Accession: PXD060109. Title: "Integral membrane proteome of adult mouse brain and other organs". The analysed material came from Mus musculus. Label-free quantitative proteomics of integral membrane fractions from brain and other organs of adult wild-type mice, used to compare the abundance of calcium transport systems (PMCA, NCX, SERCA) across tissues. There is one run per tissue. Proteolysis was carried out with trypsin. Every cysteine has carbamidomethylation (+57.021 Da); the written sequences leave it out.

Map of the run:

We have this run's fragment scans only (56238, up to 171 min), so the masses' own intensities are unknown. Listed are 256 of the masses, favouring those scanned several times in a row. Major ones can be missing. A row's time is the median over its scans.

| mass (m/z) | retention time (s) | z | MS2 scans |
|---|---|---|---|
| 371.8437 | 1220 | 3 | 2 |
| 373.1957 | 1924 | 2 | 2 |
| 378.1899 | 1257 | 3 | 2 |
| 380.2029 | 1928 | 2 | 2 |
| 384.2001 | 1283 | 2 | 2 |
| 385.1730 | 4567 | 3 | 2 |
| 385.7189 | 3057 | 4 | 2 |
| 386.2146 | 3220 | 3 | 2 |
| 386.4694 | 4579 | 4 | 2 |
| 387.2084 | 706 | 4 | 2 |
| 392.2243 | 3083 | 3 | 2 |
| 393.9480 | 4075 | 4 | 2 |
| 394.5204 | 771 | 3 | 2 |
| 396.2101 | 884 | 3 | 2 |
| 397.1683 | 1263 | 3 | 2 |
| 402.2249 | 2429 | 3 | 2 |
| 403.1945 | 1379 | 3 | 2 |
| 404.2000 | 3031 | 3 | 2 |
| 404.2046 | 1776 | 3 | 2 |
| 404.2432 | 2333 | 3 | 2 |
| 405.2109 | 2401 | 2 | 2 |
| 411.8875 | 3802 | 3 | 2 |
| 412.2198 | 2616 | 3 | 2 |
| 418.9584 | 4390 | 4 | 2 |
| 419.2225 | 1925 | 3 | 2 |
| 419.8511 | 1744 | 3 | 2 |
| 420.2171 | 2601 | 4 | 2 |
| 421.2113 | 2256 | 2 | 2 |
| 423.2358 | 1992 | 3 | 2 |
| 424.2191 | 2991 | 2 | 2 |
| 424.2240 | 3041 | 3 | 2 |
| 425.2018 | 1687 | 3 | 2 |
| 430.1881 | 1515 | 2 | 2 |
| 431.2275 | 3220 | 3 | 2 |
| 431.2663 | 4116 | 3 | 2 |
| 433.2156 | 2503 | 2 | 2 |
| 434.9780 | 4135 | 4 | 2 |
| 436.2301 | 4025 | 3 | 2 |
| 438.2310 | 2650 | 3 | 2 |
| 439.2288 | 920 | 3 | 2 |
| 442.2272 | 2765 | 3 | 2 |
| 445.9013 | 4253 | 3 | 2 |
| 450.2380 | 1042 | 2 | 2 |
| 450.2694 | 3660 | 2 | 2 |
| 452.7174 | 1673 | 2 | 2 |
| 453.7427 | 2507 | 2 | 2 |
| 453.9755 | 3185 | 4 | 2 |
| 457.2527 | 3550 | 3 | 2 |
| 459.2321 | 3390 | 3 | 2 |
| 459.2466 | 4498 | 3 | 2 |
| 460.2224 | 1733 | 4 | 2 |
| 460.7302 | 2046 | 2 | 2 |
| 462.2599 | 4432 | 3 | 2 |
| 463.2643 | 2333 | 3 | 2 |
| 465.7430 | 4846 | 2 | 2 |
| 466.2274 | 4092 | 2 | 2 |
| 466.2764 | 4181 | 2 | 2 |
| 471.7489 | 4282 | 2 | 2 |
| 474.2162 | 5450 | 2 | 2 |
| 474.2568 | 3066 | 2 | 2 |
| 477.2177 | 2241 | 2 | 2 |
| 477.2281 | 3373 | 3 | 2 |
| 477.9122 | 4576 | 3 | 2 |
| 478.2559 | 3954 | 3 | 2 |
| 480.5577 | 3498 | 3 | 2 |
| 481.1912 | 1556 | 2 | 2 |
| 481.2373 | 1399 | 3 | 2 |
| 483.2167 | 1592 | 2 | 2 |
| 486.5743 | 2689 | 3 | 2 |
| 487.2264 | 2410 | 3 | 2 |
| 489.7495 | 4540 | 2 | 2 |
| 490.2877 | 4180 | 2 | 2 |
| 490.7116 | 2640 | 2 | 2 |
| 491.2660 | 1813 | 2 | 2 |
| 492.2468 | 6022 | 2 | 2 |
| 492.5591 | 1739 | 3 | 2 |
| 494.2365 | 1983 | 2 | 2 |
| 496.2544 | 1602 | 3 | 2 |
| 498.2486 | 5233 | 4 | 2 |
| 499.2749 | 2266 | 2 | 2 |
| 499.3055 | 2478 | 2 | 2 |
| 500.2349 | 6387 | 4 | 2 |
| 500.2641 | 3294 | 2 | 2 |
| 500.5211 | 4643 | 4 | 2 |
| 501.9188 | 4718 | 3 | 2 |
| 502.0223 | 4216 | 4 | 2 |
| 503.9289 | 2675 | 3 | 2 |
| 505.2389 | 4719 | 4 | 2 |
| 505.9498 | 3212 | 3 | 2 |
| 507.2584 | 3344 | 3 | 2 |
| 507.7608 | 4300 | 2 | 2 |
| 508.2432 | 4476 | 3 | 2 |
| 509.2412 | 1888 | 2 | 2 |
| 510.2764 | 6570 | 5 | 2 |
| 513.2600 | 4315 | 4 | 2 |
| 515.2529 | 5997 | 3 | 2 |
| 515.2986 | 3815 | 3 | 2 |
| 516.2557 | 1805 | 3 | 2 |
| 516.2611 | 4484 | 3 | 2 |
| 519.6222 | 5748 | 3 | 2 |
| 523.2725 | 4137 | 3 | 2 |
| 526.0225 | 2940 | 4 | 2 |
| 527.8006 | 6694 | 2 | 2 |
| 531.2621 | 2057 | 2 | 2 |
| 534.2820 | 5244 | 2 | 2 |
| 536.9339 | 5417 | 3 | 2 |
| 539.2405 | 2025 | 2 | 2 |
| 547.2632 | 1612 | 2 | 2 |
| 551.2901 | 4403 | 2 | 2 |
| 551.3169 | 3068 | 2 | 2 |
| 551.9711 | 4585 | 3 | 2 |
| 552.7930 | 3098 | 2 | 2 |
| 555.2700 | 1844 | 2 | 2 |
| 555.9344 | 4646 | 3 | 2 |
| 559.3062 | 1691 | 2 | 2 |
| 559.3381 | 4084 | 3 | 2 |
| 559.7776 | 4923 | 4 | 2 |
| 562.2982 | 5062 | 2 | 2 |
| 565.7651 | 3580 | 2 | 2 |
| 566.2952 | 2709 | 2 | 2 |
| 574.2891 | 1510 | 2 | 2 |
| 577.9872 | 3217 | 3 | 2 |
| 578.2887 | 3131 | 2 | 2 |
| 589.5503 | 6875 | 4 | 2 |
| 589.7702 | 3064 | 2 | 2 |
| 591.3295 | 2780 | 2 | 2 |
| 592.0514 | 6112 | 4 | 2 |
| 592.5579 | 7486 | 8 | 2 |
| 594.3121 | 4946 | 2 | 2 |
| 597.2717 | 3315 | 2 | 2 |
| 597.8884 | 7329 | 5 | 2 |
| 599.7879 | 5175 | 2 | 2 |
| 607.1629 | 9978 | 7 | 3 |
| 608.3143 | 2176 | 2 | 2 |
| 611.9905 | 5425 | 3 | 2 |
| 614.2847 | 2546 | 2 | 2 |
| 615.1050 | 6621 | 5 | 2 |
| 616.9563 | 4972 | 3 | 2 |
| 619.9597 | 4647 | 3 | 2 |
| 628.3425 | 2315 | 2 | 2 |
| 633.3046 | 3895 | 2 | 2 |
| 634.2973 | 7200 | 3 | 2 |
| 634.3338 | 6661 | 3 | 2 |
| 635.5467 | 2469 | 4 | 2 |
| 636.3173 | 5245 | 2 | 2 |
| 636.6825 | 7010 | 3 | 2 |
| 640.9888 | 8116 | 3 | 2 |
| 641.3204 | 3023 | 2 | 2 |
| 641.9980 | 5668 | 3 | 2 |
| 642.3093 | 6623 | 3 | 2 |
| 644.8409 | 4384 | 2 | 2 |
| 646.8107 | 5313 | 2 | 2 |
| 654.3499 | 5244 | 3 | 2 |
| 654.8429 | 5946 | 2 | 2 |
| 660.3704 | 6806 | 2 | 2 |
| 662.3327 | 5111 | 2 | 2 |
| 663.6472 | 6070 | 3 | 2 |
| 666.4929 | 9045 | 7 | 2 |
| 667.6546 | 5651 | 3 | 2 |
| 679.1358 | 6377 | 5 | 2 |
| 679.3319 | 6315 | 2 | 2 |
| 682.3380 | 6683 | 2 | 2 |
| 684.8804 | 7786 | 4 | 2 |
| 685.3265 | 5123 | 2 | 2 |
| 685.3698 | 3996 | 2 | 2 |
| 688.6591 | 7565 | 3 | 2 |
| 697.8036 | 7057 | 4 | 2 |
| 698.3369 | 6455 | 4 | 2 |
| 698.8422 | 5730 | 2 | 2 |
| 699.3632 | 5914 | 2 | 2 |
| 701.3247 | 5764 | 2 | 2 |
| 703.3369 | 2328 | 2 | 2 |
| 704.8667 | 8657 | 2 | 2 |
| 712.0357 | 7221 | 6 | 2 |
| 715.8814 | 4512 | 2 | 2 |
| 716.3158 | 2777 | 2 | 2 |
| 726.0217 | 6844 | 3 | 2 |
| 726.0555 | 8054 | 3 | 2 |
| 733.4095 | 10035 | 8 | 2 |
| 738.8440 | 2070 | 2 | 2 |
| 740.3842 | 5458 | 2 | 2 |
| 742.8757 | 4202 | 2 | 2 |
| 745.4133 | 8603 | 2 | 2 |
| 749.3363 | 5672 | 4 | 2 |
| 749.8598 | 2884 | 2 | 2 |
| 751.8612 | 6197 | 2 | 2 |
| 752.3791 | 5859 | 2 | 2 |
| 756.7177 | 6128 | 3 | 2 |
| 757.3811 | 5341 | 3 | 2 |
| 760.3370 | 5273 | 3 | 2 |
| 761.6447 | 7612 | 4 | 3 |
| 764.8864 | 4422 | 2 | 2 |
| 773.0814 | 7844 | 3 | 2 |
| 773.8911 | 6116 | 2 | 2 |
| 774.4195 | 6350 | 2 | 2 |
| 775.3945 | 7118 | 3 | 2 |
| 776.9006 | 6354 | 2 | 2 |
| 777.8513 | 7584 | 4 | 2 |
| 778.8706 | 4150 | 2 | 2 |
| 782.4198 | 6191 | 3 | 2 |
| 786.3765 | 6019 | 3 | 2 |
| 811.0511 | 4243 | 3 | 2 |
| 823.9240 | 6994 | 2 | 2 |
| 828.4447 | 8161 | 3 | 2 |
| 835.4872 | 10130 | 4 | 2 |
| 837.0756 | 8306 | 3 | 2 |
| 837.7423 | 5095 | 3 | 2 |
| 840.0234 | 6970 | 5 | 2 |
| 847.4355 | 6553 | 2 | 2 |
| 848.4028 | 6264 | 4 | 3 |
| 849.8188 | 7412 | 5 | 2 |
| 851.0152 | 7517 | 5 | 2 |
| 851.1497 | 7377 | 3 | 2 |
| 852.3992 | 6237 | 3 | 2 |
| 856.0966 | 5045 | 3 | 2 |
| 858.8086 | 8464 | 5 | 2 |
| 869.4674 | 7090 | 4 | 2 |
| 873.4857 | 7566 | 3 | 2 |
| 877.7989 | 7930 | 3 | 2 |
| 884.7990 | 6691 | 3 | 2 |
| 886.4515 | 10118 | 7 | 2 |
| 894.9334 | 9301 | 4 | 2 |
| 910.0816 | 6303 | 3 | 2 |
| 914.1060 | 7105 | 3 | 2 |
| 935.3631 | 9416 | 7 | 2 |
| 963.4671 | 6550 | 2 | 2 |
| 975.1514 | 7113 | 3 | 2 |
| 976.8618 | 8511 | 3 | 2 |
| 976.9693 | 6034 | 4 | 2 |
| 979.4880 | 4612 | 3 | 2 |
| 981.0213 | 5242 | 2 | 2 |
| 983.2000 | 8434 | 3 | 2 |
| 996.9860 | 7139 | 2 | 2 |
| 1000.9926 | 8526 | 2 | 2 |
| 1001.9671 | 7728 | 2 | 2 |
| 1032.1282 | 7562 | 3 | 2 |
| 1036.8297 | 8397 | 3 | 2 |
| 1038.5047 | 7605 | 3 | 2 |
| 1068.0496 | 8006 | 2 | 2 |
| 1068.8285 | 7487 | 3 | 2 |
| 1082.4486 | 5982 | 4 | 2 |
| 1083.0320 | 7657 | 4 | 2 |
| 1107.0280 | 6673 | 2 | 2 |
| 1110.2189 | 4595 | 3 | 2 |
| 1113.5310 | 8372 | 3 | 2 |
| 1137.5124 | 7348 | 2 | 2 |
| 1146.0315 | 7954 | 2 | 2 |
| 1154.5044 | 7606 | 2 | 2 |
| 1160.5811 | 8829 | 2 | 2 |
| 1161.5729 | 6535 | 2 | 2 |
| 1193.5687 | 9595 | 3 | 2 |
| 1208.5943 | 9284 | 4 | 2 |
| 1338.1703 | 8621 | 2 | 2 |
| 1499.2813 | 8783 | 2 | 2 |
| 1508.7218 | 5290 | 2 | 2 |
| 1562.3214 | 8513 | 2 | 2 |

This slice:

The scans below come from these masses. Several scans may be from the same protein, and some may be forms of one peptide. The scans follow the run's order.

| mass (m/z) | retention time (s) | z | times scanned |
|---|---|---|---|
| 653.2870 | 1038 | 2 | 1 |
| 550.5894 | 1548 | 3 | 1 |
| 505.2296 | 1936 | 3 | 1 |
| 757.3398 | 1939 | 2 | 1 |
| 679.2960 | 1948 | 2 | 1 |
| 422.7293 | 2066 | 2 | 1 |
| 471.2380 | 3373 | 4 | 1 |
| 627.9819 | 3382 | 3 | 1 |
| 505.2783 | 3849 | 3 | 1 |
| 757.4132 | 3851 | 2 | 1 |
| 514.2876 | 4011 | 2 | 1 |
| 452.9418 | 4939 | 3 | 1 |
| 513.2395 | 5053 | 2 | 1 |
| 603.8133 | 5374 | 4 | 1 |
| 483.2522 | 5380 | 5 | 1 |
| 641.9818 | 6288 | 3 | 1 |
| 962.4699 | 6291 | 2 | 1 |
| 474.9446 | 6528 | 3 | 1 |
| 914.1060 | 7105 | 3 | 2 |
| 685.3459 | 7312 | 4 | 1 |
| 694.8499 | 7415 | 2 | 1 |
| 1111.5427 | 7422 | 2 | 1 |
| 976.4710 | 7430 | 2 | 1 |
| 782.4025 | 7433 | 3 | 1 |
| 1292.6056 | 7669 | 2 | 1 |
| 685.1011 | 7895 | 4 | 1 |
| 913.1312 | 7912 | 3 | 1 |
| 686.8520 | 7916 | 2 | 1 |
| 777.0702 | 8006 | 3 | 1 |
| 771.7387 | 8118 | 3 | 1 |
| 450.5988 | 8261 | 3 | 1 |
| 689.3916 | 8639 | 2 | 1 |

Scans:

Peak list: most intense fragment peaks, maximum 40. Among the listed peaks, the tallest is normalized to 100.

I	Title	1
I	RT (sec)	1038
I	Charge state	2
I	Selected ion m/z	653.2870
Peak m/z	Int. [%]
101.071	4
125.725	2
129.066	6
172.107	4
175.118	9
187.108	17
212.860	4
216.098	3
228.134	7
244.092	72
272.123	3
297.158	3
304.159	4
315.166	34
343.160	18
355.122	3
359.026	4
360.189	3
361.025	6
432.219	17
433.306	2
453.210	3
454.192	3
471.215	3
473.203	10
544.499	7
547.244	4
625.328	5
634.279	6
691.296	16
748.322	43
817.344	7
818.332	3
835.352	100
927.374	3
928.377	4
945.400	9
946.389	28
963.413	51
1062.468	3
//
Candidate peptides:
- AGDVQSGGSDQER, high, 99%
Source protein: Ryanodine receptor 1 (Ryr1, E9PZQ0)
Peaks accounted for: 835.352 (y8), 244.092 (b3), 963.413 (y9), 748.322 (y7), 315.166 (a4), 946.389 (y9-NH3), 343.160 (b4), 432.219 (y3), 691.296 (y6), 473.203 (y9-H2O++), 945.400 (y9-H2O), 175.118 (y1), 817.344 (y8-H2O), 228.134 (int VQ), 129.066 (b2), 634.279 (y5), 304.159 (y2), 101.071 (a2), 547.244 (y4), 453.210 (b5-H2O), 454.192 (b5-NH3), 1062.468 (y10), 818.332 (y8-NH3), 272.123 (int GDV), 216.098 (a3), 471.215 (b5)

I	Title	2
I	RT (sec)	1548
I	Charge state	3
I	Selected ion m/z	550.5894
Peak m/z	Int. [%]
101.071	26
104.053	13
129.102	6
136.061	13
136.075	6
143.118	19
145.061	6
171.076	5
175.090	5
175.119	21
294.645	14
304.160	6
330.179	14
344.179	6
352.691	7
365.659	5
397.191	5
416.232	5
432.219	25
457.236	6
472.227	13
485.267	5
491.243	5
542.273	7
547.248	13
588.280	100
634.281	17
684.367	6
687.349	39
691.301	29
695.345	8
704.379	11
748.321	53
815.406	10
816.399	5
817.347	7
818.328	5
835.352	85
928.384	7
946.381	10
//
Compared with scan 1, the neutral mass is about 344.19 Da heavier. The peaks in common include that scan's y1, y2, y3, y4, y5, y6, y7 and y8. Shifted by that mass: scan 1's b3 to 588.280 (b6 here), b4 to 687.349 (b7 here), b5 to 815.406 (b8 here).
Candidate peptides:
- MAK[+14.0157]AGDVQSGGSDQER, medium, 75%
- MAKAGD[+14.0157]VQSGGSDQER, very low, 10%
Source protein: Ryanodine receptor 1 (Ryr1, E9PZQ0)
Peaks accounted for under the best match: 588.280 (b6), 835.352 (y8), 748.321 (y7), 687.349 (b7), 691.301 (y6), 101.071 (imm. Q), 432.219 (y3), 175.119 (y1), 634.281 (y5), 294.645 (b6++), 547.248 (y4), 104.053 (imm. M), 946.381 (y9-NH3), 815.406 (b8), 817.347 (y8-H2O), 145.061 (int SG), 304.160 (y2), 344.179 (b7++), 175.090 (a2), 818.328 (y8-NH3), 416.232 (b4), 365.659 (y7-H2O++)

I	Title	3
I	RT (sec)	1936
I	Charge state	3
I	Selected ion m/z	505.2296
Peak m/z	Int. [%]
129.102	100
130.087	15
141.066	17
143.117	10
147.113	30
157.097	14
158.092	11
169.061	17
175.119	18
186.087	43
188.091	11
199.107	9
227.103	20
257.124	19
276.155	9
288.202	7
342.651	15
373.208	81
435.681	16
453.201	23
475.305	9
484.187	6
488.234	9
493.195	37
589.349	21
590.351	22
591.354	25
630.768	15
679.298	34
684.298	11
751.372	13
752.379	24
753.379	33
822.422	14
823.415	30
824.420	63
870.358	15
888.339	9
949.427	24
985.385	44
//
Candidate peptides:
- GVPGREEDADDPEK, fairly high, 90%
Source protein: Ryanodine receptor 1 (Ryr1, E9PZQ0)
Peaks accounted for: 129.102 (a2), 373.208 (y3), 679.298 (y12++), 147.113 (y1), 453.201 (y12+++), 130.087 (y1-NH3), 630.768 (y11++), 157.097 (b2), 684.298 (int PGREED), 276.155 (y2), 488.234 (y4)

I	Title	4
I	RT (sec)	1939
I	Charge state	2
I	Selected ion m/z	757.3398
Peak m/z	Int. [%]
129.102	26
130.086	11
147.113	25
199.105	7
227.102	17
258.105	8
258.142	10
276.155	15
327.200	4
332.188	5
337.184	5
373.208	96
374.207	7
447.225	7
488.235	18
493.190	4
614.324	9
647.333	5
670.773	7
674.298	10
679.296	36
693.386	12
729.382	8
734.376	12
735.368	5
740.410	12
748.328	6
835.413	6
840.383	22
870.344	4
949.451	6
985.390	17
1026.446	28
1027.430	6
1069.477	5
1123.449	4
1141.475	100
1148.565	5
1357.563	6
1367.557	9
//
Same neutral mass as scan 3, in a different charge state and at about the same time. The peaks in common include scan 3's y1, y2, y3, y4 and y12++.
Candidate peptides:
- GVPGREEDADDPEK, fairly high, 90%
Source protein: Ryanodine receptor 1 (Ryr1, E9PZQ0)
Peaks accounted for: 1141.475 (b11), 373.208 (y3), 679.296 (y12++), 1026.446 (b10), 129.102 (a2), 147.113 (y1), 840.383 (b8), 488.235 (y4), 227.102 (int PE), 276.155 (y2), 130.086 (y1-NH3), 258.142 (y2-H2O), 674.298 (y6), 1367.557 (b13), 199.105 (int PE-CO)

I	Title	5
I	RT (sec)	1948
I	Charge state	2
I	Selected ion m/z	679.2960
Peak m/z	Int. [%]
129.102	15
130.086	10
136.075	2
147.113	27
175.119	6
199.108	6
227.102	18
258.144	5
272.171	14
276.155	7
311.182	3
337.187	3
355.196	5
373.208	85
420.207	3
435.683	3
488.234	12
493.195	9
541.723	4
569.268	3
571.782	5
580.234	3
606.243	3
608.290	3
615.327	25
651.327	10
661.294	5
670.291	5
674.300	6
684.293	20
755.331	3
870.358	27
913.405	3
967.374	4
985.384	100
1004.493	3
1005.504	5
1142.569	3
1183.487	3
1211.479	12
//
Relative to scan 4, this peptide measures about 156.09 Da lighter. The peaks in common include scan 4's y1, y2, y3, y4 and y6. Shifted by that mass: that scan's b8 to 684.293 (b6 here), b10 to 870.358 (b8 here), b11 to 985.384 (b9 here), b13 to 1211.479 (b11 here).
Candidate peptides:
- PGREEDADDPEK, high, 99%
Source protein: Ryanodine receptor 1 (Ryr1, E9PZQ0)
Peaks accounted for: 985.384 (b9), 373.208 (y3), 870.358 (b8), 147.113 (y1), 684.293 (b6), 227.102 (int PE), 129.102 (y1-H2O), 488.234 (y4), 1211.479 (b11), 130.086 (y1-NH3), 493.195 (b9++), 276.155 (y2), 674.300 (y6), 199.108 (int PE-CO), 258.144 (y2-H2O), 355.196 (y3-H2O), 670.291 (prec-H2O++), 967.374 (b9-H2O), 541.723 (b10++), 755.331 (b7), 1183.487 (a11), 311.182 (b3), 435.683 (b8++), 569.268 (b5), 606.243 (b11++)

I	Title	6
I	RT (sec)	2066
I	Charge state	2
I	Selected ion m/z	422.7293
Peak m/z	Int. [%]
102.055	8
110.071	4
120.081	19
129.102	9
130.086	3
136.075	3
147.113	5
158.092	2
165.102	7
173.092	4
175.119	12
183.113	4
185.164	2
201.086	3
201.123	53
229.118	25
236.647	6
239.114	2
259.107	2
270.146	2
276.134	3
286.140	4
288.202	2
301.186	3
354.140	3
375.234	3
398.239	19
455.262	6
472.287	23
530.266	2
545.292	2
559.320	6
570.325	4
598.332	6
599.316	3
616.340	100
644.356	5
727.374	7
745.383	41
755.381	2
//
Candidate peptides:
- VEGSPSLR, high, 99%
Source protein: Ryanodine receptor 1 (Ryr1, E9PZQ0)
Peaks accounted for: 616.340 (y6), 201.123 (a2), 745.383 (y7), 229.118 (b2), 472.287 (y4), 175.119 (y1), 102.055 (imm. E), 727.374 (y7-H2O), 455.262 (y4-NH3), 598.332 (y6-H2O), 559.320 (y5), 236.647 (y4++), 286.140 (b3), 375.234 (y3), 599.316 (y6-NH3), 158.092 (y1-NH3), 288.202 (y2)

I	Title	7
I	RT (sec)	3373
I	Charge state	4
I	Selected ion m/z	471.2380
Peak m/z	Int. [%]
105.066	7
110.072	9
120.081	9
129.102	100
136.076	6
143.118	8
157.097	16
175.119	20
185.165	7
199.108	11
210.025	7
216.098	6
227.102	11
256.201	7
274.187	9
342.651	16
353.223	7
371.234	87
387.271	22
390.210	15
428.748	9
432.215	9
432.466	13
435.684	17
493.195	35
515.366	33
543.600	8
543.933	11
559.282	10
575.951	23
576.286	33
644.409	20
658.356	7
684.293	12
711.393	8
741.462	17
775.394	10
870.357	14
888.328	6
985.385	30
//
Relative to scan 3, this peptide measures about 368.26 Da heavier. The peaks in common include that scan's b2. Moved by the same mass, divided by the ion's charge: scan 3's y1 to 515.366 (y4 here), y2 to 644.409 (y5 here), y3 to 741.462 (y6 here), y12+++ to 575.951 (y15+++ here).
Candidate peptides:
- GVPGREEDADDPEKIVR, high, 99%
Source protein: Ryanodine receptor 1 (Ryr1, E9PZQ0)
Peaks accounted for: 129.102 (a2), 371.234 (y6++), 576.286 (y15+++ isotope), 515.366 (y4), 575.951 (y15+++), 387.271 (y3), 175.119 (y1), 644.409 (y5), 741.462 (y6), 157.097 (b2), 432.466 (y15++++ isotope), 684.293 (b13++), 199.108 (int PE-CO), 227.102 (int PE), 543.933 (y14+++ isotope), 274.187 (y2), 428.748 (y7++), 432.215 (y15++++), 543.600 (y14+++)

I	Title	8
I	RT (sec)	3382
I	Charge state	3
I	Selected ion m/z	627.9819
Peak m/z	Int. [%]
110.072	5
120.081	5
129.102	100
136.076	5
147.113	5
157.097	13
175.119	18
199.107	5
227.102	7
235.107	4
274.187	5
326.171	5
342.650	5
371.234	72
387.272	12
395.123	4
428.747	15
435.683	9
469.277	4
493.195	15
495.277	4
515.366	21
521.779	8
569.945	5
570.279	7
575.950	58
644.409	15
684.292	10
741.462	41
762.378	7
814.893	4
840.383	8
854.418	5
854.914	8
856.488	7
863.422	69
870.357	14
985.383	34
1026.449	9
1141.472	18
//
The same neutral mass as scan 7, at another charge and at about the same time. Shared peaks include that scan's y2, y3, y4, y5, y6, y6++, y7++ and y15+++.
Candidate peptides:
- GVPGREEDADDPEKIVR, high, 99%
Source protein: Ryanodine receptor 1 (Ryr1, E9PZQ0)
Peaks accounted for: 129.102 (a2), 371.234 (y6++), 863.422 (y15++), 575.950 (y15+++), 741.462 (y6), 515.366 (y4), 1141.472 (b11), 175.119 (y1), 644.409 (y5), 428.747 (y7++), 157.097 (b2), 387.272 (y3), 684.292 (b13++), 1026.449 (b10), 854.914 (y15-NH3++), 840.383 (b8), 521.779 (y9++), 227.102 (int PE), 856.488 (y7), 854.418 (b16++), 274.187 (y2), 199.107 (int PE-CO), 814.893 (y14++)

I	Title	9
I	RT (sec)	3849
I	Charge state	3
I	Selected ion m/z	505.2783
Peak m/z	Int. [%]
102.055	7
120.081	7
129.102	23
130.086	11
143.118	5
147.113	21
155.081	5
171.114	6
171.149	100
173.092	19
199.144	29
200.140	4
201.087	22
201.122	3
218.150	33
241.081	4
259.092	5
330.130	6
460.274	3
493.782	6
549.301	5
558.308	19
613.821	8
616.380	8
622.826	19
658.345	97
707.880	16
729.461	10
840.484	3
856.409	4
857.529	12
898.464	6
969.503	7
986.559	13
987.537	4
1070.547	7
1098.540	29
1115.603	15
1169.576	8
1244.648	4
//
Candidate peptides:
- VVAEEEQLRLEAK, high, 99%
Source protein: Ryanodine receptor 1 (Ryr1, E9PZQ0)
Peaks accounted for: 171.149 (a2), 658.345 (y11++), 218.150 (y2), 199.144 (b2), 129.102 (y1-H2O), 201.087 (int AE), 147.113 (y1), 558.308 (y9++), 622.826 (y10++), 173.092 (int AE-CO), 707.880 (y12++), 1115.603 (y9), 986.559 (y8), 857.529 (y7), 130.086 (y1-NH3), 729.461 (y6), 613.821 (y10-H2O++), 616.380 (y5), 102.055 (imm. E), 493.782 (y8++), 171.114 (int VA), 330.130 (int AEE), 549.301 (y9-H2O++), 259.092 (int EE), 143.118 (int VA-CO), 1244.648 (y10), 200.140 (y2-H2O), 241.081 (int EE-H2O), 201.122 (y2-NH3), 840.484 (y7-NH3), 460.274 (y4)

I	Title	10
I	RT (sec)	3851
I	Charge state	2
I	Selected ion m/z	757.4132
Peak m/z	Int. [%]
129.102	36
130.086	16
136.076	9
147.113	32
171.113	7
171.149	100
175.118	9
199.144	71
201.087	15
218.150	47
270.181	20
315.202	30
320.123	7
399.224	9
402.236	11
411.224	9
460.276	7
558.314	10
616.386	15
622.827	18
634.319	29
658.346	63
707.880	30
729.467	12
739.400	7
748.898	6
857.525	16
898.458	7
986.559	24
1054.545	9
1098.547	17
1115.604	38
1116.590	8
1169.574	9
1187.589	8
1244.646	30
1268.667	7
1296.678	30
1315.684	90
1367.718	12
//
The same neutral mass as scan 9, at another charge and at about the same time. Shared peaks include that scan's y6, y7, y8, y9, y10, y10++, y11++ and y12++.
Candidate peptides:
- VVAEEEQLRLEAK, high, 99%
Source protein: Ryanodine receptor 1 (Ryr1, E9PZQ0)
Peaks accounted for: 171.149 (a2), 1315.684 (y11), 199.144 (b2), 658.346 (y11++), 218.150 (y2), 1115.604 (y9), 129.102 (y1-H2O), 147.113 (y1), 707.880 (y12++), 1296.678 (b11), 1244.646 (y10), 986.559 (y8), 270.181 (b3), 622.827 (y10++), 857.525 (y7), 130.086 (y1-NH3), 201.087 (int AE), 729.467 (y6), 1367.718 (b12), 1054.545 (b9), 399.224 (b4), 898.458 (b8), 460.276 (y4), 171.113 (int VA), 748.898 (prec-NH3++)

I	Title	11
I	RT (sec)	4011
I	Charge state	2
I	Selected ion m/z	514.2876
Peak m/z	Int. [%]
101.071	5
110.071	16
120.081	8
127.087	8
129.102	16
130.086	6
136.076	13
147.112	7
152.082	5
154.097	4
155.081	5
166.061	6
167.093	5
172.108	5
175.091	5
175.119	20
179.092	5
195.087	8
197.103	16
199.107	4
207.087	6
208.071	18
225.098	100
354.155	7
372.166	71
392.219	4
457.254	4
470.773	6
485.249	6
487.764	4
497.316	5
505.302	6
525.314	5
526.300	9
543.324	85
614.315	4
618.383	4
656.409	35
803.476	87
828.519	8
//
Candidate peptides:
- SHFIPTIGR, high, 99%
Source protein: Ryanodine receptor 1 (Ryr1, E9PZQ0)
Peaks accounted for: 225.098 (b2), 803.476 (y7), 543.324 (y5), 372.166 (b3), 656.409 (y6), 175.119 (y1), 110.071 (imm. H), 197.103 (a2), 526.300 (y5-NH3), 120.081 (imm. F), 354.155 (b3-H2O), 470.773 (y8++), 485.249 (b4), 207.087 (b2-H2O), 525.314 (y5-H2O), 457.254 (a4), 199.107 (int PT)

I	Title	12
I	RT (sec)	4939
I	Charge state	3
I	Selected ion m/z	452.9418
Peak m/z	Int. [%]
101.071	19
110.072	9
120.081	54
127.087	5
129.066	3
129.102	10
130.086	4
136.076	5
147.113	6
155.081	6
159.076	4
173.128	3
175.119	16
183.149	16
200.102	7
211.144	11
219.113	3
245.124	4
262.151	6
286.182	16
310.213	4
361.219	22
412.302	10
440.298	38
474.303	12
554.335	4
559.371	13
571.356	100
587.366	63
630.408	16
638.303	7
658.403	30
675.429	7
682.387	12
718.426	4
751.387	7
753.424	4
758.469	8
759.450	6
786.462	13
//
Candidate peptides:
- RLAVFAQPIVSR, high, 99%
Source protein: Ryanodine receptor 1 (Ryr1, E9PZQ0)
Peaks accounted for: 571.356 (y5), 587.366 (b5), 120.081 (imm. F), 440.298 (b4), 658.403 (b6), 361.219 (y3), 101.071 (imm. Q), 630.408 (a6), 183.149 (int PI-CO), 175.119 (y1), 286.182 (y5++), 559.371 (a5), 786.462 (b7), 682.387 (y6-NH3), 474.303 (y4), 211.144 (int PI), 412.302 (a4), 758.469 (a7), 200.102 (int AQ), 262.151 (y2), 127.087 (b2-NH3++), 245.124 (y2-NH3), 554.335 (y5-NH3), 753.424 (y7-NH3), 310.213 (int PIV), 219.113 (int FA)

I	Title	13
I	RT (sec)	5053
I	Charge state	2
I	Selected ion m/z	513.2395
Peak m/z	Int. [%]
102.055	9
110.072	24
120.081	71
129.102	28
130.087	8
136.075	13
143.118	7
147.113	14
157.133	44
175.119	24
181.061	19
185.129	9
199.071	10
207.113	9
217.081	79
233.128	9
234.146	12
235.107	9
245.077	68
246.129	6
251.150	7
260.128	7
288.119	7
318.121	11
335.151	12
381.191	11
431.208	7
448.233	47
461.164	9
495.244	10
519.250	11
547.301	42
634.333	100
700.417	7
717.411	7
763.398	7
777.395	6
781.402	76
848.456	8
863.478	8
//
Candidate peptides:
- DEFSVLCR, high, 99%
Source protein: Ryanodine receptor 1 (Ryr1, E9PZQ0)
Peaks accounted for: 634.333 (y5), 217.081 (a2), 781.402 (y6), 120.081 (imm. F), 245.077 (b2), 448.233 (y3), 547.301 (y4), 175.119 (y1), 335.151 (y2), 318.121 (y2-NH3), 207.113 (int FS-CO), 102.055 (imm. E), 461.164 (b4-H2O), 235.107 (int FS), 431.208 (y3-NH3), 763.398 (y6-H2O)

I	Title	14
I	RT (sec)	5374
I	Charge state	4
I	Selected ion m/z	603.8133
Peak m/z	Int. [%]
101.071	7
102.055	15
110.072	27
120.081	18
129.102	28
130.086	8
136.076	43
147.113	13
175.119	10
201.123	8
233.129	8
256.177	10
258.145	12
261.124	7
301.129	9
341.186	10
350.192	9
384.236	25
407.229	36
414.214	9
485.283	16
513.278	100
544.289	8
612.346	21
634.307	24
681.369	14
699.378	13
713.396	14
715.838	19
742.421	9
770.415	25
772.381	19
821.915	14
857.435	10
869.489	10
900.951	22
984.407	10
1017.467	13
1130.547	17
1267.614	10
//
Candidate peptides:
- RVQEVSAVLYHLDQTEHPYK, high, 99%
Source protein: Ryanodine receptor 1 (Ryr1, E9PZQ0)
Peaks accounted for: 513.278 (b4), 136.076 (imm. Y), 407.229 (y3), 129.102 (y1-H2O), 110.072 (imm. H), 384.236 (b3), 770.415 (b7), 634.307 (y10++), 900.951 (y15++), 612.346 (b5), 715.838 (y11++), 772.381 (y12++), 120.081 (b2-NH3++), 1130.547 (y9), 485.283 (a4), 102.055 (imm. E), 681.369 (b6-H2O), 821.915 (y13++), 699.378 (b6), 147.113 (y1), 1017.467 (y8), 258.145 (int VSA), 1267.614 (y10), 869.489 (b8), 857.435 (y14++), 256.177 (b2), 341.186 (b6-H2O++), 414.214 (int LYH), 301.129 (int YH), 350.192 (b6++), 742.421 (a7), 544.289 (y4), 233.129 (int PY-CO), 130.086 (y1-NH3), 101.071 (imm. Q), 261.124 (int PY)

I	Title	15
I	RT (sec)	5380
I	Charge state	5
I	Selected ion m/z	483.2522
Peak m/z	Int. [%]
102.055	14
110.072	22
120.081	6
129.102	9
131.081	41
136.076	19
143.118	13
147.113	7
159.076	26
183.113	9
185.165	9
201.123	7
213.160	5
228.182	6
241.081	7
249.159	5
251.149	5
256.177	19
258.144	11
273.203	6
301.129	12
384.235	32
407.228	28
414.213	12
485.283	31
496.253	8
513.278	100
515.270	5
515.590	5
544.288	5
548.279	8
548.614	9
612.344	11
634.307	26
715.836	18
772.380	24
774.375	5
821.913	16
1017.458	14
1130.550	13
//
Same neutral mass as scan 14, in a different charge state and at about the same time. Recurring here: that scan's y3, y4, y8, y9, y10++, y11++, y12++ and y13++.
Candidate peptides:
- RVQEVSAVLYHLDQTEHPYK, high, 99%
Source protein: Ryanodine receptor 1 (Ryr1, E9PZQ0)
Peaks accounted for: 513.278 (b4), 131.081 (int SA-CO), 384.235 (b3), 485.283 (a4), 407.228 (y3), 159.076 (int SA), 634.307 (y10++), 772.380 (y12++), 110.072 (imm. H), 136.076 (imm. Y), 256.177 (b2), 715.836 (y11++), 821.913 (y13++), 102.055 (imm. E), 1017.458 (y8), 1130.550 (y9), 414.213 (int LYH), 301.129 (int YH), 258.144 (int VSA), 612.344 (b5), 548.614 (y13+++ isotope), 185.165 (int VL-CO), 129.102 (y1-H2O), 548.279 (y13+++), 496.253 (b4-NH3), 147.113 (y1), 120.081 (b2-NH3++), 228.182 (a2), 544.288 (y4), 213.160 (int VL), 774.375 (y6), 251.149 (int HL)

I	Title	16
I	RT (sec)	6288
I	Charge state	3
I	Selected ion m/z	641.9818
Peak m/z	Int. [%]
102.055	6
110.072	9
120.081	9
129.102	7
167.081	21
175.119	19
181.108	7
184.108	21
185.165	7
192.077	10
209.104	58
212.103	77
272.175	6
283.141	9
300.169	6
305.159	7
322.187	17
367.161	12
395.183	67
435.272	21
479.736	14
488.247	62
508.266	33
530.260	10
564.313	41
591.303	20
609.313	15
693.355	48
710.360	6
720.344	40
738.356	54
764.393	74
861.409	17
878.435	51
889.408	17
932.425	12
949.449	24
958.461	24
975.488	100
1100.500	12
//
Candidate peptides:
- AHWLTEPNPNAEELFR, high, 99%
Source protein: Ryanodine receptor 1 (Ryr1, E9PZQ0)
Peaks accounted for: 975.488 (y8), 212.103 (int PN), 764.393 (y6), 395.183 (b3), 488.247 (y8++), 209.104 (b2), 738.356 (b6), 878.435 (y7), 693.355 (y5), 564.313 (y4), 720.344 (b6-H2O), 508.266 (b4), 958.461 (y8-NH3), 949.449 (b8), 184.108 (int PN-CO), 435.272 (y3), 591.303 (b5-H2O), 175.119 (y1), 322.187 (y2), 861.409 (y7-NH3), 609.313 (b5), 479.736 (y8-NH3++), 932.425 (b8-NH3), 530.260 (int WLTE), 110.072 (imm. H), 283.141 (int PNA), 120.081 (imm. F), 305.159 (b5++), 181.108 (a2), 300.169 (int WL), 102.055 (imm. E), 710.360 (a6), 272.175 (int WL-CO)

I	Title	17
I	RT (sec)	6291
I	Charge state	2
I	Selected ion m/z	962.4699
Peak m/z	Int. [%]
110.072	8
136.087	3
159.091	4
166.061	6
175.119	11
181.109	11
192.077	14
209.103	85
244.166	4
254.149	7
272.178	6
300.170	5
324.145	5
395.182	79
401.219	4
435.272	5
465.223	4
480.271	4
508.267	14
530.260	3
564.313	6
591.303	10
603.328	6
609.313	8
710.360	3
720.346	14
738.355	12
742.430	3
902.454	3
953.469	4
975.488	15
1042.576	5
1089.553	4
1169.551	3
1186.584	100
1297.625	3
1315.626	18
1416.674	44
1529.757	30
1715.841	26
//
Same neutral mass as scan 16, at another charge and at about the same time. Recurring here: that scan's b3, b4, b5, b6, y1, y3, y4 and y8.
Candidate peptides:
- AHWLTEPNPNAEELFR, high, 99%
Source protein: Ryanodine receptor 1 (Ryr1, E9PZQ0)
Peaks accounted for: 1186.584 (y10), 209.103 (b2), 395.182 (b3), 1416.674 (y12), 1529.757 (y13), 1715.841 (y14), 1315.626 (y11), 975.488 (y8), 720.346 (b6-H2O), 508.267 (b4), 738.355 (b6), 181.109 (a2), 175.119 (y1), 591.303 (b5-H2O), 609.313 (b5), 110.072 (imm. H), 272.178 (int WL-CO), 564.313 (y4), 300.170 (int WL), 324.145 (int HW), 435.272 (y3), 159.091 (imm. W), 480.271 (a4), 953.469 (prec-H2O++), 401.219 (int WLT), 1297.625 (y11-H2O), 1169.551 (y10-NH3), 530.260 (int WLTE), 710.360 (a6)

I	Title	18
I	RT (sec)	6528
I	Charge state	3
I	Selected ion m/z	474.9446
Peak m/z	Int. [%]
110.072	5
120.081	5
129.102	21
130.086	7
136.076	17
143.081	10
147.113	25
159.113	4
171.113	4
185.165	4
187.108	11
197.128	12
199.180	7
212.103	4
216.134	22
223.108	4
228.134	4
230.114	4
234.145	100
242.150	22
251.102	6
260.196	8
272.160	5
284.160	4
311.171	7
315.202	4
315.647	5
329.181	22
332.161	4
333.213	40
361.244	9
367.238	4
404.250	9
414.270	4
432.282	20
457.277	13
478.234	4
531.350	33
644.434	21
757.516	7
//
Candidate peptides:
- YSVQTSLIVATLK, high, 99%
Source protein: Ryanodine receptor 1 (Ryr1, E9PZQ0)
Peaks accounted for: 531.350 (y5), 147.113 (y1), 329.181 (int VQT), 129.102 (y1-H2O), 644.434 (y6), 432.282 (y4), 136.076 (imm. Y), 361.244 (y3), 260.196 (y2), 757.516 (y7), 130.086 (y1-NH3), 311.171 (int VQT-H2O), 251.102 (b2), 272.160 (int VAT), 414.270 (y4-H2O), 223.108 (a2), 478.234 (b4), 332.161 (b3-H2O)

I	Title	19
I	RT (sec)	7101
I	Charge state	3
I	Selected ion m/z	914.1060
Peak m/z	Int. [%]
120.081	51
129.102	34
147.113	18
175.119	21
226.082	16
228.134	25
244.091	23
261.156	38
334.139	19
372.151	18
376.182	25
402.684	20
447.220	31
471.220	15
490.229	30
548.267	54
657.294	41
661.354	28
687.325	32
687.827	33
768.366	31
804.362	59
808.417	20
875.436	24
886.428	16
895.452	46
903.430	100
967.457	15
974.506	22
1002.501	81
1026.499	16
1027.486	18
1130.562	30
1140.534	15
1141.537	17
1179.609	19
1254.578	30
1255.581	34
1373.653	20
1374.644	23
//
Candidate peptides:
- REEQNFVVQNEINNMSFLTADNK, high, 99%
Source protein: Ryanodine receptor 1 (Ryr1, E9PZQ0)
Peaks accounted for: 903.430 (b7), 1002.501 (b8), 804.362 (b6), 548.267 (y5), 120.081 (imm. F), 895.452 (y8), 657.294 (b5), 261.156 (y2), 1255.581 (y11 isotope), 129.102 (y1-H2O), 687.827 (b11++ isotope), 687.325 (b11++), 447.220 (y4), 1130.562 (b9), 1254.578 (y11), 661.354 (y6), 228.134 (int VQ), 376.182 (y3), 875.436 (a7), 244.091 (int NE), 974.506 (a8), 1373.653 (b11), 808.417 (y7), 402.684 (b6++), 372.151 (int EQN), 147.113 (y1), 1141.537 (y10 isotope), 1026.499 (y9), 226.082 (int NE-H2O), 471.220 (int VQNE), 1140.534 (y10)

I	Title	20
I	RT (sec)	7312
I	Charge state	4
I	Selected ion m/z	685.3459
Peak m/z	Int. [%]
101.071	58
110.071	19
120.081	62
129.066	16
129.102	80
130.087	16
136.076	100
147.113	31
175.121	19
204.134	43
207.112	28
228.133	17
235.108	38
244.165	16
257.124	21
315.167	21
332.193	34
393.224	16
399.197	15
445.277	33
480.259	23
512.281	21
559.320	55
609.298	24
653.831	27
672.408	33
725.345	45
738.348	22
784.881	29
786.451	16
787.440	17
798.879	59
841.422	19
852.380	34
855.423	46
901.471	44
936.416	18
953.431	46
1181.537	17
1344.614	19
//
Candidate peptides:
- YALKDTDEEVREFLQN[+0.9840]NLNLQGK, low, 60%
- YALKDTDEEVREFLQNN[+0.9840]LNLQGK, low, 40%
Source protein: Ryanodine receptor 1 (Ryr1, E9PZQ0)
Peaks accounted for under the best match: 136.076 (imm. Y), 129.102 (y1-H2O), 120.081 (imm. F), 798.879 (b13++), 101.071 (imm. Q), 559.320 (y5), 855.423 (b14++), 725.345 (b12++), 901.471 (y8), 204.134 (y2), 235.108 (b2), 332.193 (y3), 445.277 (y4), 672.408 (y6), 147.113 (y1), 207.112 (a2), 315.167 (y3-NH3), 228.133 (int NL), 130.087 (y1-NH3), 786.451 (y7)

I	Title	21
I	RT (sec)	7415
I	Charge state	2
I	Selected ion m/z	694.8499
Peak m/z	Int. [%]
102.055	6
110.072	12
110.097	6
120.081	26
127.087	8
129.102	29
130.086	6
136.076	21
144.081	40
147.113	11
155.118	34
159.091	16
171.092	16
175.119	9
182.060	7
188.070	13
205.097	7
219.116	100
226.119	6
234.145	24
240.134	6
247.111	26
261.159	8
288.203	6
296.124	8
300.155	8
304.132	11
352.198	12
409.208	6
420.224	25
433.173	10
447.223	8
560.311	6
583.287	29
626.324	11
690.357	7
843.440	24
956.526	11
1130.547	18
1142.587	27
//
Candidate peptides:
- M[+15.9949]VGEIFIYWSK, high, 99%
Source protein: Ryanodine receptor 1 (Ryr1, E9PZQ0)
Peaks accounted for: 219.116 (a2), 583.287 (y4), 129.102 (y1-H2O), 1142.587 (y9), 120.081 (imm. F), 247.111 (b2), 420.224 (y3), 843.440 (y6), 234.145 (y2), 136.076 (imm. Y), 159.091 (imm. W), 956.526 (y7), 304.132 (b3), 147.113 (y1), 433.173 (b4), 261.159 (int IF), 447.223 (int GEIF), 300.155 (int GEI), 130.086 (y1-NH3), 102.055 (imm. E), 240.134 (b3-CH4SO)

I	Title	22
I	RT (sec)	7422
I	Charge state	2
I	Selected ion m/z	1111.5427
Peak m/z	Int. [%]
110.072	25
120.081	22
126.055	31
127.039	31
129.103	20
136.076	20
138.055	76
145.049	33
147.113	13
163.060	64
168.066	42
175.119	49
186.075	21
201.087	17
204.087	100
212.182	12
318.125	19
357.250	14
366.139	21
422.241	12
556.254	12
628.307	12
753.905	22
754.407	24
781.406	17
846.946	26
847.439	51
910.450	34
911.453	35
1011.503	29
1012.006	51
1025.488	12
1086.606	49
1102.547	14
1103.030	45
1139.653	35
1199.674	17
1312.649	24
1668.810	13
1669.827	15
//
Candidate peptides:
- AEAEEGELLVRDEFSVLCR, fairly high, 90%
Source protein: Ryanodine receptor 1 (Ryr1, E9PZQ0)
Peaks accounted for: 1012.006 (y17++ isotope), 175.119 (y1), 1103.030 (prec-NH3++), 911.453 (y15++), 910.450 (y7), 1011.503 (y17++), 846.946 (y14++), 1312.649 (b12), 754.407 (y12++ isotope), 120.081 (imm. F), 753.905 (y12++), 318.125 (y2-NH3), 781.406 (y6), 201.087 (b2), 1102.547 (prec-H2O++), 1025.488 (y8)

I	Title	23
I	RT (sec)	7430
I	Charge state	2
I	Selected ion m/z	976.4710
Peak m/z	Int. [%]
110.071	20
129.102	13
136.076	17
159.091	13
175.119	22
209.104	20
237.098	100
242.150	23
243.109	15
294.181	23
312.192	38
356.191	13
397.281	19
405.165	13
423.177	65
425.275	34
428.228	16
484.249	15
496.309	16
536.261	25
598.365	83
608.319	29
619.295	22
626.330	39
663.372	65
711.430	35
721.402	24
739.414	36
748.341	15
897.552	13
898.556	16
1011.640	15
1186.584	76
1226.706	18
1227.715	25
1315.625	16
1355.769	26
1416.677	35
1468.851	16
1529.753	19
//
Candidate peptides:
- [+27.9949]-AHWLTEPNPNAEELFR, very low, 30%
Source protein: Ryanodine receptor 1 (Ryr1, E9PZQ0), if the peptide is right
Peaks accounted for: 237.098 (b2), 1186.584 (y10), 423.177 (b3), 1416.677 (y12), 536.261 (b4), 175.119 (y1), 619.295 (b5-H2O), 110.071 (imm. H), 209.104 (a2), 1529.753 (y13), 1315.625 (y11), 748.341 (b6-H2O), 405.165 (b3-H2O), 159.091 (imm. W)

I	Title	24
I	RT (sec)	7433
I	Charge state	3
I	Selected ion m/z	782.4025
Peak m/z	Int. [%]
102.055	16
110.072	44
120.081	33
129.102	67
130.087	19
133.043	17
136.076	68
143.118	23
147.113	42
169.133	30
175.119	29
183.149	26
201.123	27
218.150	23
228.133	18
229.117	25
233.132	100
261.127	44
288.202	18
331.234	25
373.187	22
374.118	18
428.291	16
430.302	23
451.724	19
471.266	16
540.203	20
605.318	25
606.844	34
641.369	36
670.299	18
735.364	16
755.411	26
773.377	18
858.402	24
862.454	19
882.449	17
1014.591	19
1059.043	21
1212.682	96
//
Candidate peptides:
- M[+15.9949]LPIGLNM[+15.9949]CAPTDQDLIVLAK, high, 99%
Source protein: Ryanodine receptor 1 (Ryr1, E9PZQ0)
Peaks accounted for: 233.132 (a2), 1212.682 (y11), 129.102 (y1-H2O), 261.127 (b2), 147.113 (y1), 641.369 (b6), 606.844 (y11++), 201.123 (y2-NH3), 755.411 (b7), 229.117 (int DL), 331.234 (y3), 218.150 (y2), 430.302 (y4), 1014.591 (y9), 130.087 (y1-NH3), 670.299 (int PTDQDL), 228.133 (int LN), 133.043 (imm. C(cam)), 471.266 (b4)

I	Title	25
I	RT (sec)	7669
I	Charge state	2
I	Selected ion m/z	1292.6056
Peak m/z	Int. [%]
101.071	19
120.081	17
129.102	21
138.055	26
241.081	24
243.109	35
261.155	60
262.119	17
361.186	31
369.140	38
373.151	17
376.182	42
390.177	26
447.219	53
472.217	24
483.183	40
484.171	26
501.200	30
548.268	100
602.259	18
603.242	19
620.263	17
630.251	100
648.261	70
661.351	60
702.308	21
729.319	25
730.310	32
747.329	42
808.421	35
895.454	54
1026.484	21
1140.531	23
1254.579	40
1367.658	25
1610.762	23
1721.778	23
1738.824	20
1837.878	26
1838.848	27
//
Against scan 19, the neutral mass is about 156.10 Da lighter. Recurring here: scan 19's y4, y5, y6, y7, y8, y9, y10 and y11. Moved by the same mass: scan 19's b5 to 501.200 (b4 here), b6 to 648.261 (b5 here), b7 to 747.329 (b6 here).
Candidate peptides:
- EEQNFVVQNEINNMSFLTADNK, high, 99%
Source protein: Ryanodine receptor 1 (Ryr1, E9PZQ0)
Peaks accounted for: 630.251 (b5-H2O), 548.268 (y5), 648.261 (b5), 261.155 (y2), 661.351 (y6), 895.454 (y8), 447.219 (y4), 376.182 (y3), 747.329 (b6), 483.183 (b4-H2O), 1254.579 (y11), 369.140 (b3-H2O), 243.109 (int QN), 808.421 (y7), 730.310 (b6-NH3), 361.186 (int NFV), 501.200 (b4), 390.177 (int QNF), 484.171 (b4-NH3), 1837.878 (y16), 1367.658 (y12), 729.319 (b6-H2O), 241.081 (b2-H2O), 1140.531 (y10), 1610.762 (y14), 1721.778 (y15-NH3), 129.102 (y1-H2O), 1026.484 (y9), 1738.824 (y15), 101.071 (imm. Q), 620.263 (a5), 262.119 (int NF), 120.081 (imm. F)

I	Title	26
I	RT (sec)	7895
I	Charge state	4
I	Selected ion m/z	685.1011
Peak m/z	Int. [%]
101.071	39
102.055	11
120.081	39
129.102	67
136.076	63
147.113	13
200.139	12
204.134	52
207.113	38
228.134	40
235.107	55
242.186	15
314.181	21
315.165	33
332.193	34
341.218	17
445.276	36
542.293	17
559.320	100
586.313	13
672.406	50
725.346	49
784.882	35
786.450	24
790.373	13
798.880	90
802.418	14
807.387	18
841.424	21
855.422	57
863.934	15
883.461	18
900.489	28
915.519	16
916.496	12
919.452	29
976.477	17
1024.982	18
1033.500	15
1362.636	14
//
Candidate peptides:
- YALKDTDEEVREFLQNNLNLQGK, high, 99%
Source protein: Ryanodine receptor 1 (Ryr1, E9PZQ0)
Peaks accounted for: 559.320 (y5), 798.880 (b13++), 129.102 (y1-H2O), 136.076 (imm. Y), 855.422 (b14++), 235.107 (b2), 204.134 (y2), 672.406 (y6), 725.346 (b12++), 228.134 (int NL), 120.081 (imm. F), 101.071 (imm. Q), 207.113 (a2), 445.276 (y4), 332.193 (y3), 315.165 (y3-NH3), 919.452 (b15++), 900.489 (y8), 786.450 (y7), 314.181 (y3-H2O), 807.387 (b7), 1024.982 (b17-NH3++), 883.461 (y8-NH3), 542.293 (y5-NH3), 976.477 (b16++), 341.218 (int LNL), 1033.500 (b17++), 242.186 (int LK), 147.113 (y1), 200.139 (int NL-CO), 102.055 (imm. E)

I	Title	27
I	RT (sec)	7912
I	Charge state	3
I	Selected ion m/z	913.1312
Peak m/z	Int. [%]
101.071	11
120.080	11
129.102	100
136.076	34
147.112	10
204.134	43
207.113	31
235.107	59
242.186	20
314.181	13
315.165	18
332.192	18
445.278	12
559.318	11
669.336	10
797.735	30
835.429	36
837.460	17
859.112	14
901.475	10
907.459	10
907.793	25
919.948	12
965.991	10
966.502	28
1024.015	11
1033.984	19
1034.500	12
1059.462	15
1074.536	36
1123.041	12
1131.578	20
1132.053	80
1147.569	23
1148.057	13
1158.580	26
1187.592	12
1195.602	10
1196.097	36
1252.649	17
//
The same neutral mass as scan 26, at another charge and at about the same time. Recurring here: scan 26's b2, y1, y2, y3, y4 and y5.
Candidate peptides:
- YALKDTDEEVREFLQNNLNLQGK, fairly high, 90%
Source protein: Ryanodine receptor 1 (Ryr1, E9PZQ0)
Peaks accounted for: 129.102 (y1-H2O), 235.107 (b2), 204.134 (y2), 136.076 (imm. Y), 207.113 (a2), 907.793 (prec-NH3+++ isotope), 315.165 (y3-NH3), 332.192 (y3), 314.181 (y3-H2O), 445.278 (y4), 1123.041 (y19-NH3++), 559.318 (y5), 120.080 (imm. F), 101.071 (imm. Q), 901.475 (y15++), 1195.602 (y20++), 147.112 (y1), 965.991 (y16++), 907.459 (prec-NH3+++)

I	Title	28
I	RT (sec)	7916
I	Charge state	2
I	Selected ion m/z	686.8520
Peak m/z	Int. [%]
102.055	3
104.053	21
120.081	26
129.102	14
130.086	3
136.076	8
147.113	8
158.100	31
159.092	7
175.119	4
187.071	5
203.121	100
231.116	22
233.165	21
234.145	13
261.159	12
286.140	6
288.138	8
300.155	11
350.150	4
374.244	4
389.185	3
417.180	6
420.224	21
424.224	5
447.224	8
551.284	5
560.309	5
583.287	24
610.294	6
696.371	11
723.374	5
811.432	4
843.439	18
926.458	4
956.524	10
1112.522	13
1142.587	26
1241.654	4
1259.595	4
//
Compared with scan 21, this peptide measures about 16.00 Da lighter. Recurring here: that scan's y1, y2, y3, y4, y6, y7 and y9. Moved by the same mass: that scan's b2 to 231.116, b3 to 288.138, b4 to 417.180.
Candidate peptides:
- MVGEIFIYWSK, high, 99%
Source protein: Ryanodine receptor 1 (Ryr1, E9PZQ0)
Peaks accounted for: 203.121 (a2), 120.081 (imm. F), 1142.587 (y9), 583.287 (y4), 231.116 (b2), 233.165 (int IF-CO), 420.224 (y3), 104.053 (imm. M), 843.439 (y6), 129.102 (y1-H2O), 234.145 (y2), 261.159 (int IF), 300.155 (int GEI), 696.371 (y5), 956.524 (y7), 288.138 (b3), 447.224 (int GEIF), 147.113 (y1), 136.076 (imm. Y), 159.092 (imm. W), 417.180 (b4), 286.140 (int VGE), 187.071 (int GE), 424.224 (int FIY), 350.150 (int YW), 374.244 (int IFI), 1241.654 (y10), 102.055 (imm. E), 389.185 (a4), 130.086 (y1-NH3)

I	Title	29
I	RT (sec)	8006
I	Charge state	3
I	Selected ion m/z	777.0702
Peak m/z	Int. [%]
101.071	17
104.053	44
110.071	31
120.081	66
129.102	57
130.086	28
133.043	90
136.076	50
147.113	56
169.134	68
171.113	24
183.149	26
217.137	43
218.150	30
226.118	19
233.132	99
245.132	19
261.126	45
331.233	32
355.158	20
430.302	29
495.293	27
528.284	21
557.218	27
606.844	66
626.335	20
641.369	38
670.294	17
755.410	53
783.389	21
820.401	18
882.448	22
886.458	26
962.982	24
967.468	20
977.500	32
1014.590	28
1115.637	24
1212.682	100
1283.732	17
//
Relative to scan 24, this peptide measures about 16.00 Da lighter. Shared peaks include that scan's b7, y1, y2, y3, y4, y9, y11 and y11++.
Candidate peptides:
- M[+15.9949]LPIGLNMCAPTDQDLIVLAK, high, 99%
Source protein: Ryanodine receptor 1 (Ryr1, E9PZQ0)
Peaks accounted for: 1212.682 (y11), 233.132 (a2), 133.043 (imm. C(cam)), 606.844 (y11++), 129.102 (y1-H2O), 147.113 (y1), 755.410 (b7), 261.126 (b2), 104.053 (imm. M), 641.369 (b6), 977.500 (y18-H2O++), 331.233 (y3), 218.150 (y2), 430.302 (y4), 1014.590 (y9), 130.086 (y1-NH3), 557.218 (int PTDQD), 495.293 (int PIGLN), 886.458 (b8), 171.113 (int IG), 1115.637 (y10), 528.284 (b5), 626.335 (int PIGLNM), 1283.732 (y12), 101.071 (imm. Q)

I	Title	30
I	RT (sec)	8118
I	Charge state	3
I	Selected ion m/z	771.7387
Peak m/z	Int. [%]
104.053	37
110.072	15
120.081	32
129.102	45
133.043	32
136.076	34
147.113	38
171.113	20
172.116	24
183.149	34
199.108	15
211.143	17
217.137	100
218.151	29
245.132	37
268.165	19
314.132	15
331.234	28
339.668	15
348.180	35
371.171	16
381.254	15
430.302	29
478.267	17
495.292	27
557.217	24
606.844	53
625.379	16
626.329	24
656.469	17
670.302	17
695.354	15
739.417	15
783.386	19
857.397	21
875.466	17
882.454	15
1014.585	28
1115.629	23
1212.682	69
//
Against scan 29, this peptide measures about 15.99 Da lighter. The peaks in common include that scan's y1, y2, y3, y4, y9, y10, y11 and y11++. Moved by the same mass: scan 29's b2 to 245.132, b6 to 625.379, b7 to 739.417.
Candidate peptides:
- MLPIGLNMCAPTDQDLIVLAK, high, 99%
Source protein: Ryanodine receptor 1 (Ryr1, E9PZQ0)
Peaks accounted for: 217.137 (a2), 1212.682 (y11), 606.844 (y11++), 129.102 (y1-H2O), 147.113 (y1), 245.132 (b2), 104.053 (imm. M), 183.149 (int LP-CO), 133.043 (imm. C(cam)), 430.302 (y4), 218.151 (y2), 331.234 (y3), 1014.585 (y9), 495.292 (int PIGLN), 626.329 (int PIGLNM), 557.217 (int PTDQD), 1115.629 (y10), 171.113 (int IG), 268.165 (int PIG), 211.143 (int LP), 656.469 (y6), 670.302 (int PTDQDL), 625.379 (b6), 199.108 (int PT), 739.417 (b7), 314.132 (int PTD)

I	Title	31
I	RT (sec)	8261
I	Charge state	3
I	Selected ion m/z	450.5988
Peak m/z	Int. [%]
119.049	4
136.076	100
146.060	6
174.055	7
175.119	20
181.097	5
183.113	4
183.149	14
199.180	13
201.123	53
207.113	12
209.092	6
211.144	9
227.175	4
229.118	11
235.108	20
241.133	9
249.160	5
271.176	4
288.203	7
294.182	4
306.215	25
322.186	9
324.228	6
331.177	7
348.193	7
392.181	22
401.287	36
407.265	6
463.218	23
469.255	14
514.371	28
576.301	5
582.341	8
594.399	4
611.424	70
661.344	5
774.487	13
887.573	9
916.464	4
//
Candidate peptides:
- DLYALYPLLIR, high, 99%
Source protein: Ryanodine receptor 1 (Ryr1, E9PZQ0)
Peaks accounted for: 136.076 (imm. Y), 611.424 (y5), 201.123 (a2), 401.287 (y3), 514.371 (y4), 306.215 (y5++), 463.218 (b4), 392.181 (b3), 235.108 (int YA), 175.119 (y1), 183.149 (int PL-CO), 199.180 (int LL-CO), 774.487 (y6), 207.113 (int YA-CO), 229.118 (b2), 211.144 (int PL), 887.573 (y7), 348.193 (int LYA), 288.203 (y2), 324.228 (int PLL), 576.301 (b5), 271.176 (y2-NH3), 227.175 (int LL), 594.399 (y5-NH3)

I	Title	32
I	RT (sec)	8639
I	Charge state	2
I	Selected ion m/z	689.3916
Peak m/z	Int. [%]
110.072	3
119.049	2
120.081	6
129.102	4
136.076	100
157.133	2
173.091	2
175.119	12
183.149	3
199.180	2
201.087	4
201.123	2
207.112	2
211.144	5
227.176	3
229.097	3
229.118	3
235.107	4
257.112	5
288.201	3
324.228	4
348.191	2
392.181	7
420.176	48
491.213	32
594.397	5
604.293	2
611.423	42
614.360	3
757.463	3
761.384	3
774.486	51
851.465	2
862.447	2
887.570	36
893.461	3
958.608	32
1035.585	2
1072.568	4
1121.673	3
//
Relative to scan 31, the neutral mass is about 27.99 Da heavier. Shared peaks include that scan's y1, y2, y5, y6 and y7. Moved by the same mass: scan 31's b2 to 257.112, b3 to 420.176, b4 to 491.213, b5 to 604.293.
Candidate peptides:
- [+27.9949]-DLYALYPLLIR, fairly high, 90%
Source protein: Ryanodine receptor 1 (Ryr1, E9PZQ0)
Peaks accounted for: 136.076 (imm. Y), 774.486 (y6), 420.176 (b3), 611.423 (y5), 887.570 (y7), 491.213 (b4), 958.608 (y8), 175.119 (y1), 392.181 (a3), 257.112 (b2), 594.397 (y5-NH3), 211.144 (int PL), 235.107 (int YA), 1072.568 (b9-H2O), 324.228 (int PLL), 183.149 (int PL-CO), 1121.673 (y9), 757.463 (y6-NH3), 288.201 (y2), 227.176 (int LL), 229.118 (a2), 207.112 (int YA-CO), 199.180 (int LL-CO), 604.293 (b5), 348.191 (int LYA)

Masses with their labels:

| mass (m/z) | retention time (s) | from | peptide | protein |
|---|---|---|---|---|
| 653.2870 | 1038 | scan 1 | AGDVQSGGSDQER | Ryr1 |
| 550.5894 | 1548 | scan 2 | MAK[+14.0157]AGDVQSGGSDQER (site uncertain) | Ryr1 |
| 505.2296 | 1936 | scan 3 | GVPGREEDADDPEK | Ryr1 |
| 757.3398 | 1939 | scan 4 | GVPGREEDADDPEK | Ryr1 |
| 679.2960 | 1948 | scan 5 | PGREEDADDPEK | Ryr1 |
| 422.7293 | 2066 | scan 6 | VEGSPSLR | Ryr1 |
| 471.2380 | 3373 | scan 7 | GVPGREEDADDPEKIVR | Ryr1 |
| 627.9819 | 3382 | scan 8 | GVPGREEDADDPEKIVR | Ryr1 |
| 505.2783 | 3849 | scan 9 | VVAEEEQLRLEAK | Ryr1 |
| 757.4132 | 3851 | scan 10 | VVAEEEQLRLEAK | Ryr1 |
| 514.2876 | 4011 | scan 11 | SHFIPTIGR | Ryr1 |
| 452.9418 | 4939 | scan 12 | RLAVFAQPIVSR | Ryr1 |
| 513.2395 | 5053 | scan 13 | DEFSVLCR | Ryr1 |
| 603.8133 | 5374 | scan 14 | RVQEVSAVLYHLDQTEHPYK | Ryr1 |
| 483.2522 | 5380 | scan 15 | RVQEVSAVLYHLDQTEHPYK | Ryr1 |
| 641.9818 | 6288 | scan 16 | AHWLTEPNPNAEELFR | Ryr1 |
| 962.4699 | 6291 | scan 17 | AHWLTEPNPNAEELFR | Ryr1 |
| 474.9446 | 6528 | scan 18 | YSVQTSLIVATLK | Ryr1 |
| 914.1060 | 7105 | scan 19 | REEQNFVVQNEINNMSFLTADNK | Ryr1 |
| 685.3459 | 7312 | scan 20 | YALKDTDEEVREFLQN[+0.9840]NLNLQGK (site uncertain) | Ryr1 |
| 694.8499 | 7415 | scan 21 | M[+15.9949]VGEIFIYWSK | Ryr1 |
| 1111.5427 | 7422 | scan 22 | AEAEEGELLVRDEFSVLCR | Ryr1 |
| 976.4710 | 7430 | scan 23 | [+27.9949]-AHWLTEPNPNAEELFR (only a guess) | Ryr1, if the peptide is right |
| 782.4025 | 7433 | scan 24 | M[+15.9949]LPIGLNM[+15.9949]CAPTDQDLIVLAK | Ryr1 |
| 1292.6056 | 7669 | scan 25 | EEQNFVVQNEINNMSFLTADNK | Ryr1 |
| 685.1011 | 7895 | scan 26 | YALKDTDEEVREFLQNNLNLQGK | Ryr1 |
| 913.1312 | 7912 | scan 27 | YALKDTDEEVREFLQNNLNLQGK | Ryr1 |
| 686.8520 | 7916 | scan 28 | MVGEIFIYWSK | Ryr1 |
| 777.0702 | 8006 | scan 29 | M[+15.9949]LPIGLNMCAPTDQDLIVLAK | Ryr1 |
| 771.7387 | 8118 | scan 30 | MLPIGLNMCAPTDQDLIVLAK | Ryr1 |
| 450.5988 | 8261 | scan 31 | DLYALYPLLIR | Ryr1 |
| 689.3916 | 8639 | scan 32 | [+27.9949]-DLYALYPLLIR | Ryr1 |

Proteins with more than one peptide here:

- Scans 1, 2, 3, 4, 5, 6, 7, 8, 9, 10, 11, 12, 13, 14, 15, 16, 17, 18, 19, 20, 21, 22, 24, 25, 26, 27, 28, 29, 30, 31 and 32: 20 peptides of Ryanodine receptor 1 (Ryr1, E9PZQ0). These scans cover residues 3338-3349, 3357-3365, 3373-3415, 3422-3448, 3454-3476, 3479-3494, 3504-3516, 3518-3538, 3541-3571 and 3579-3615 of its 5035 residues. Scan 23 may belong here too.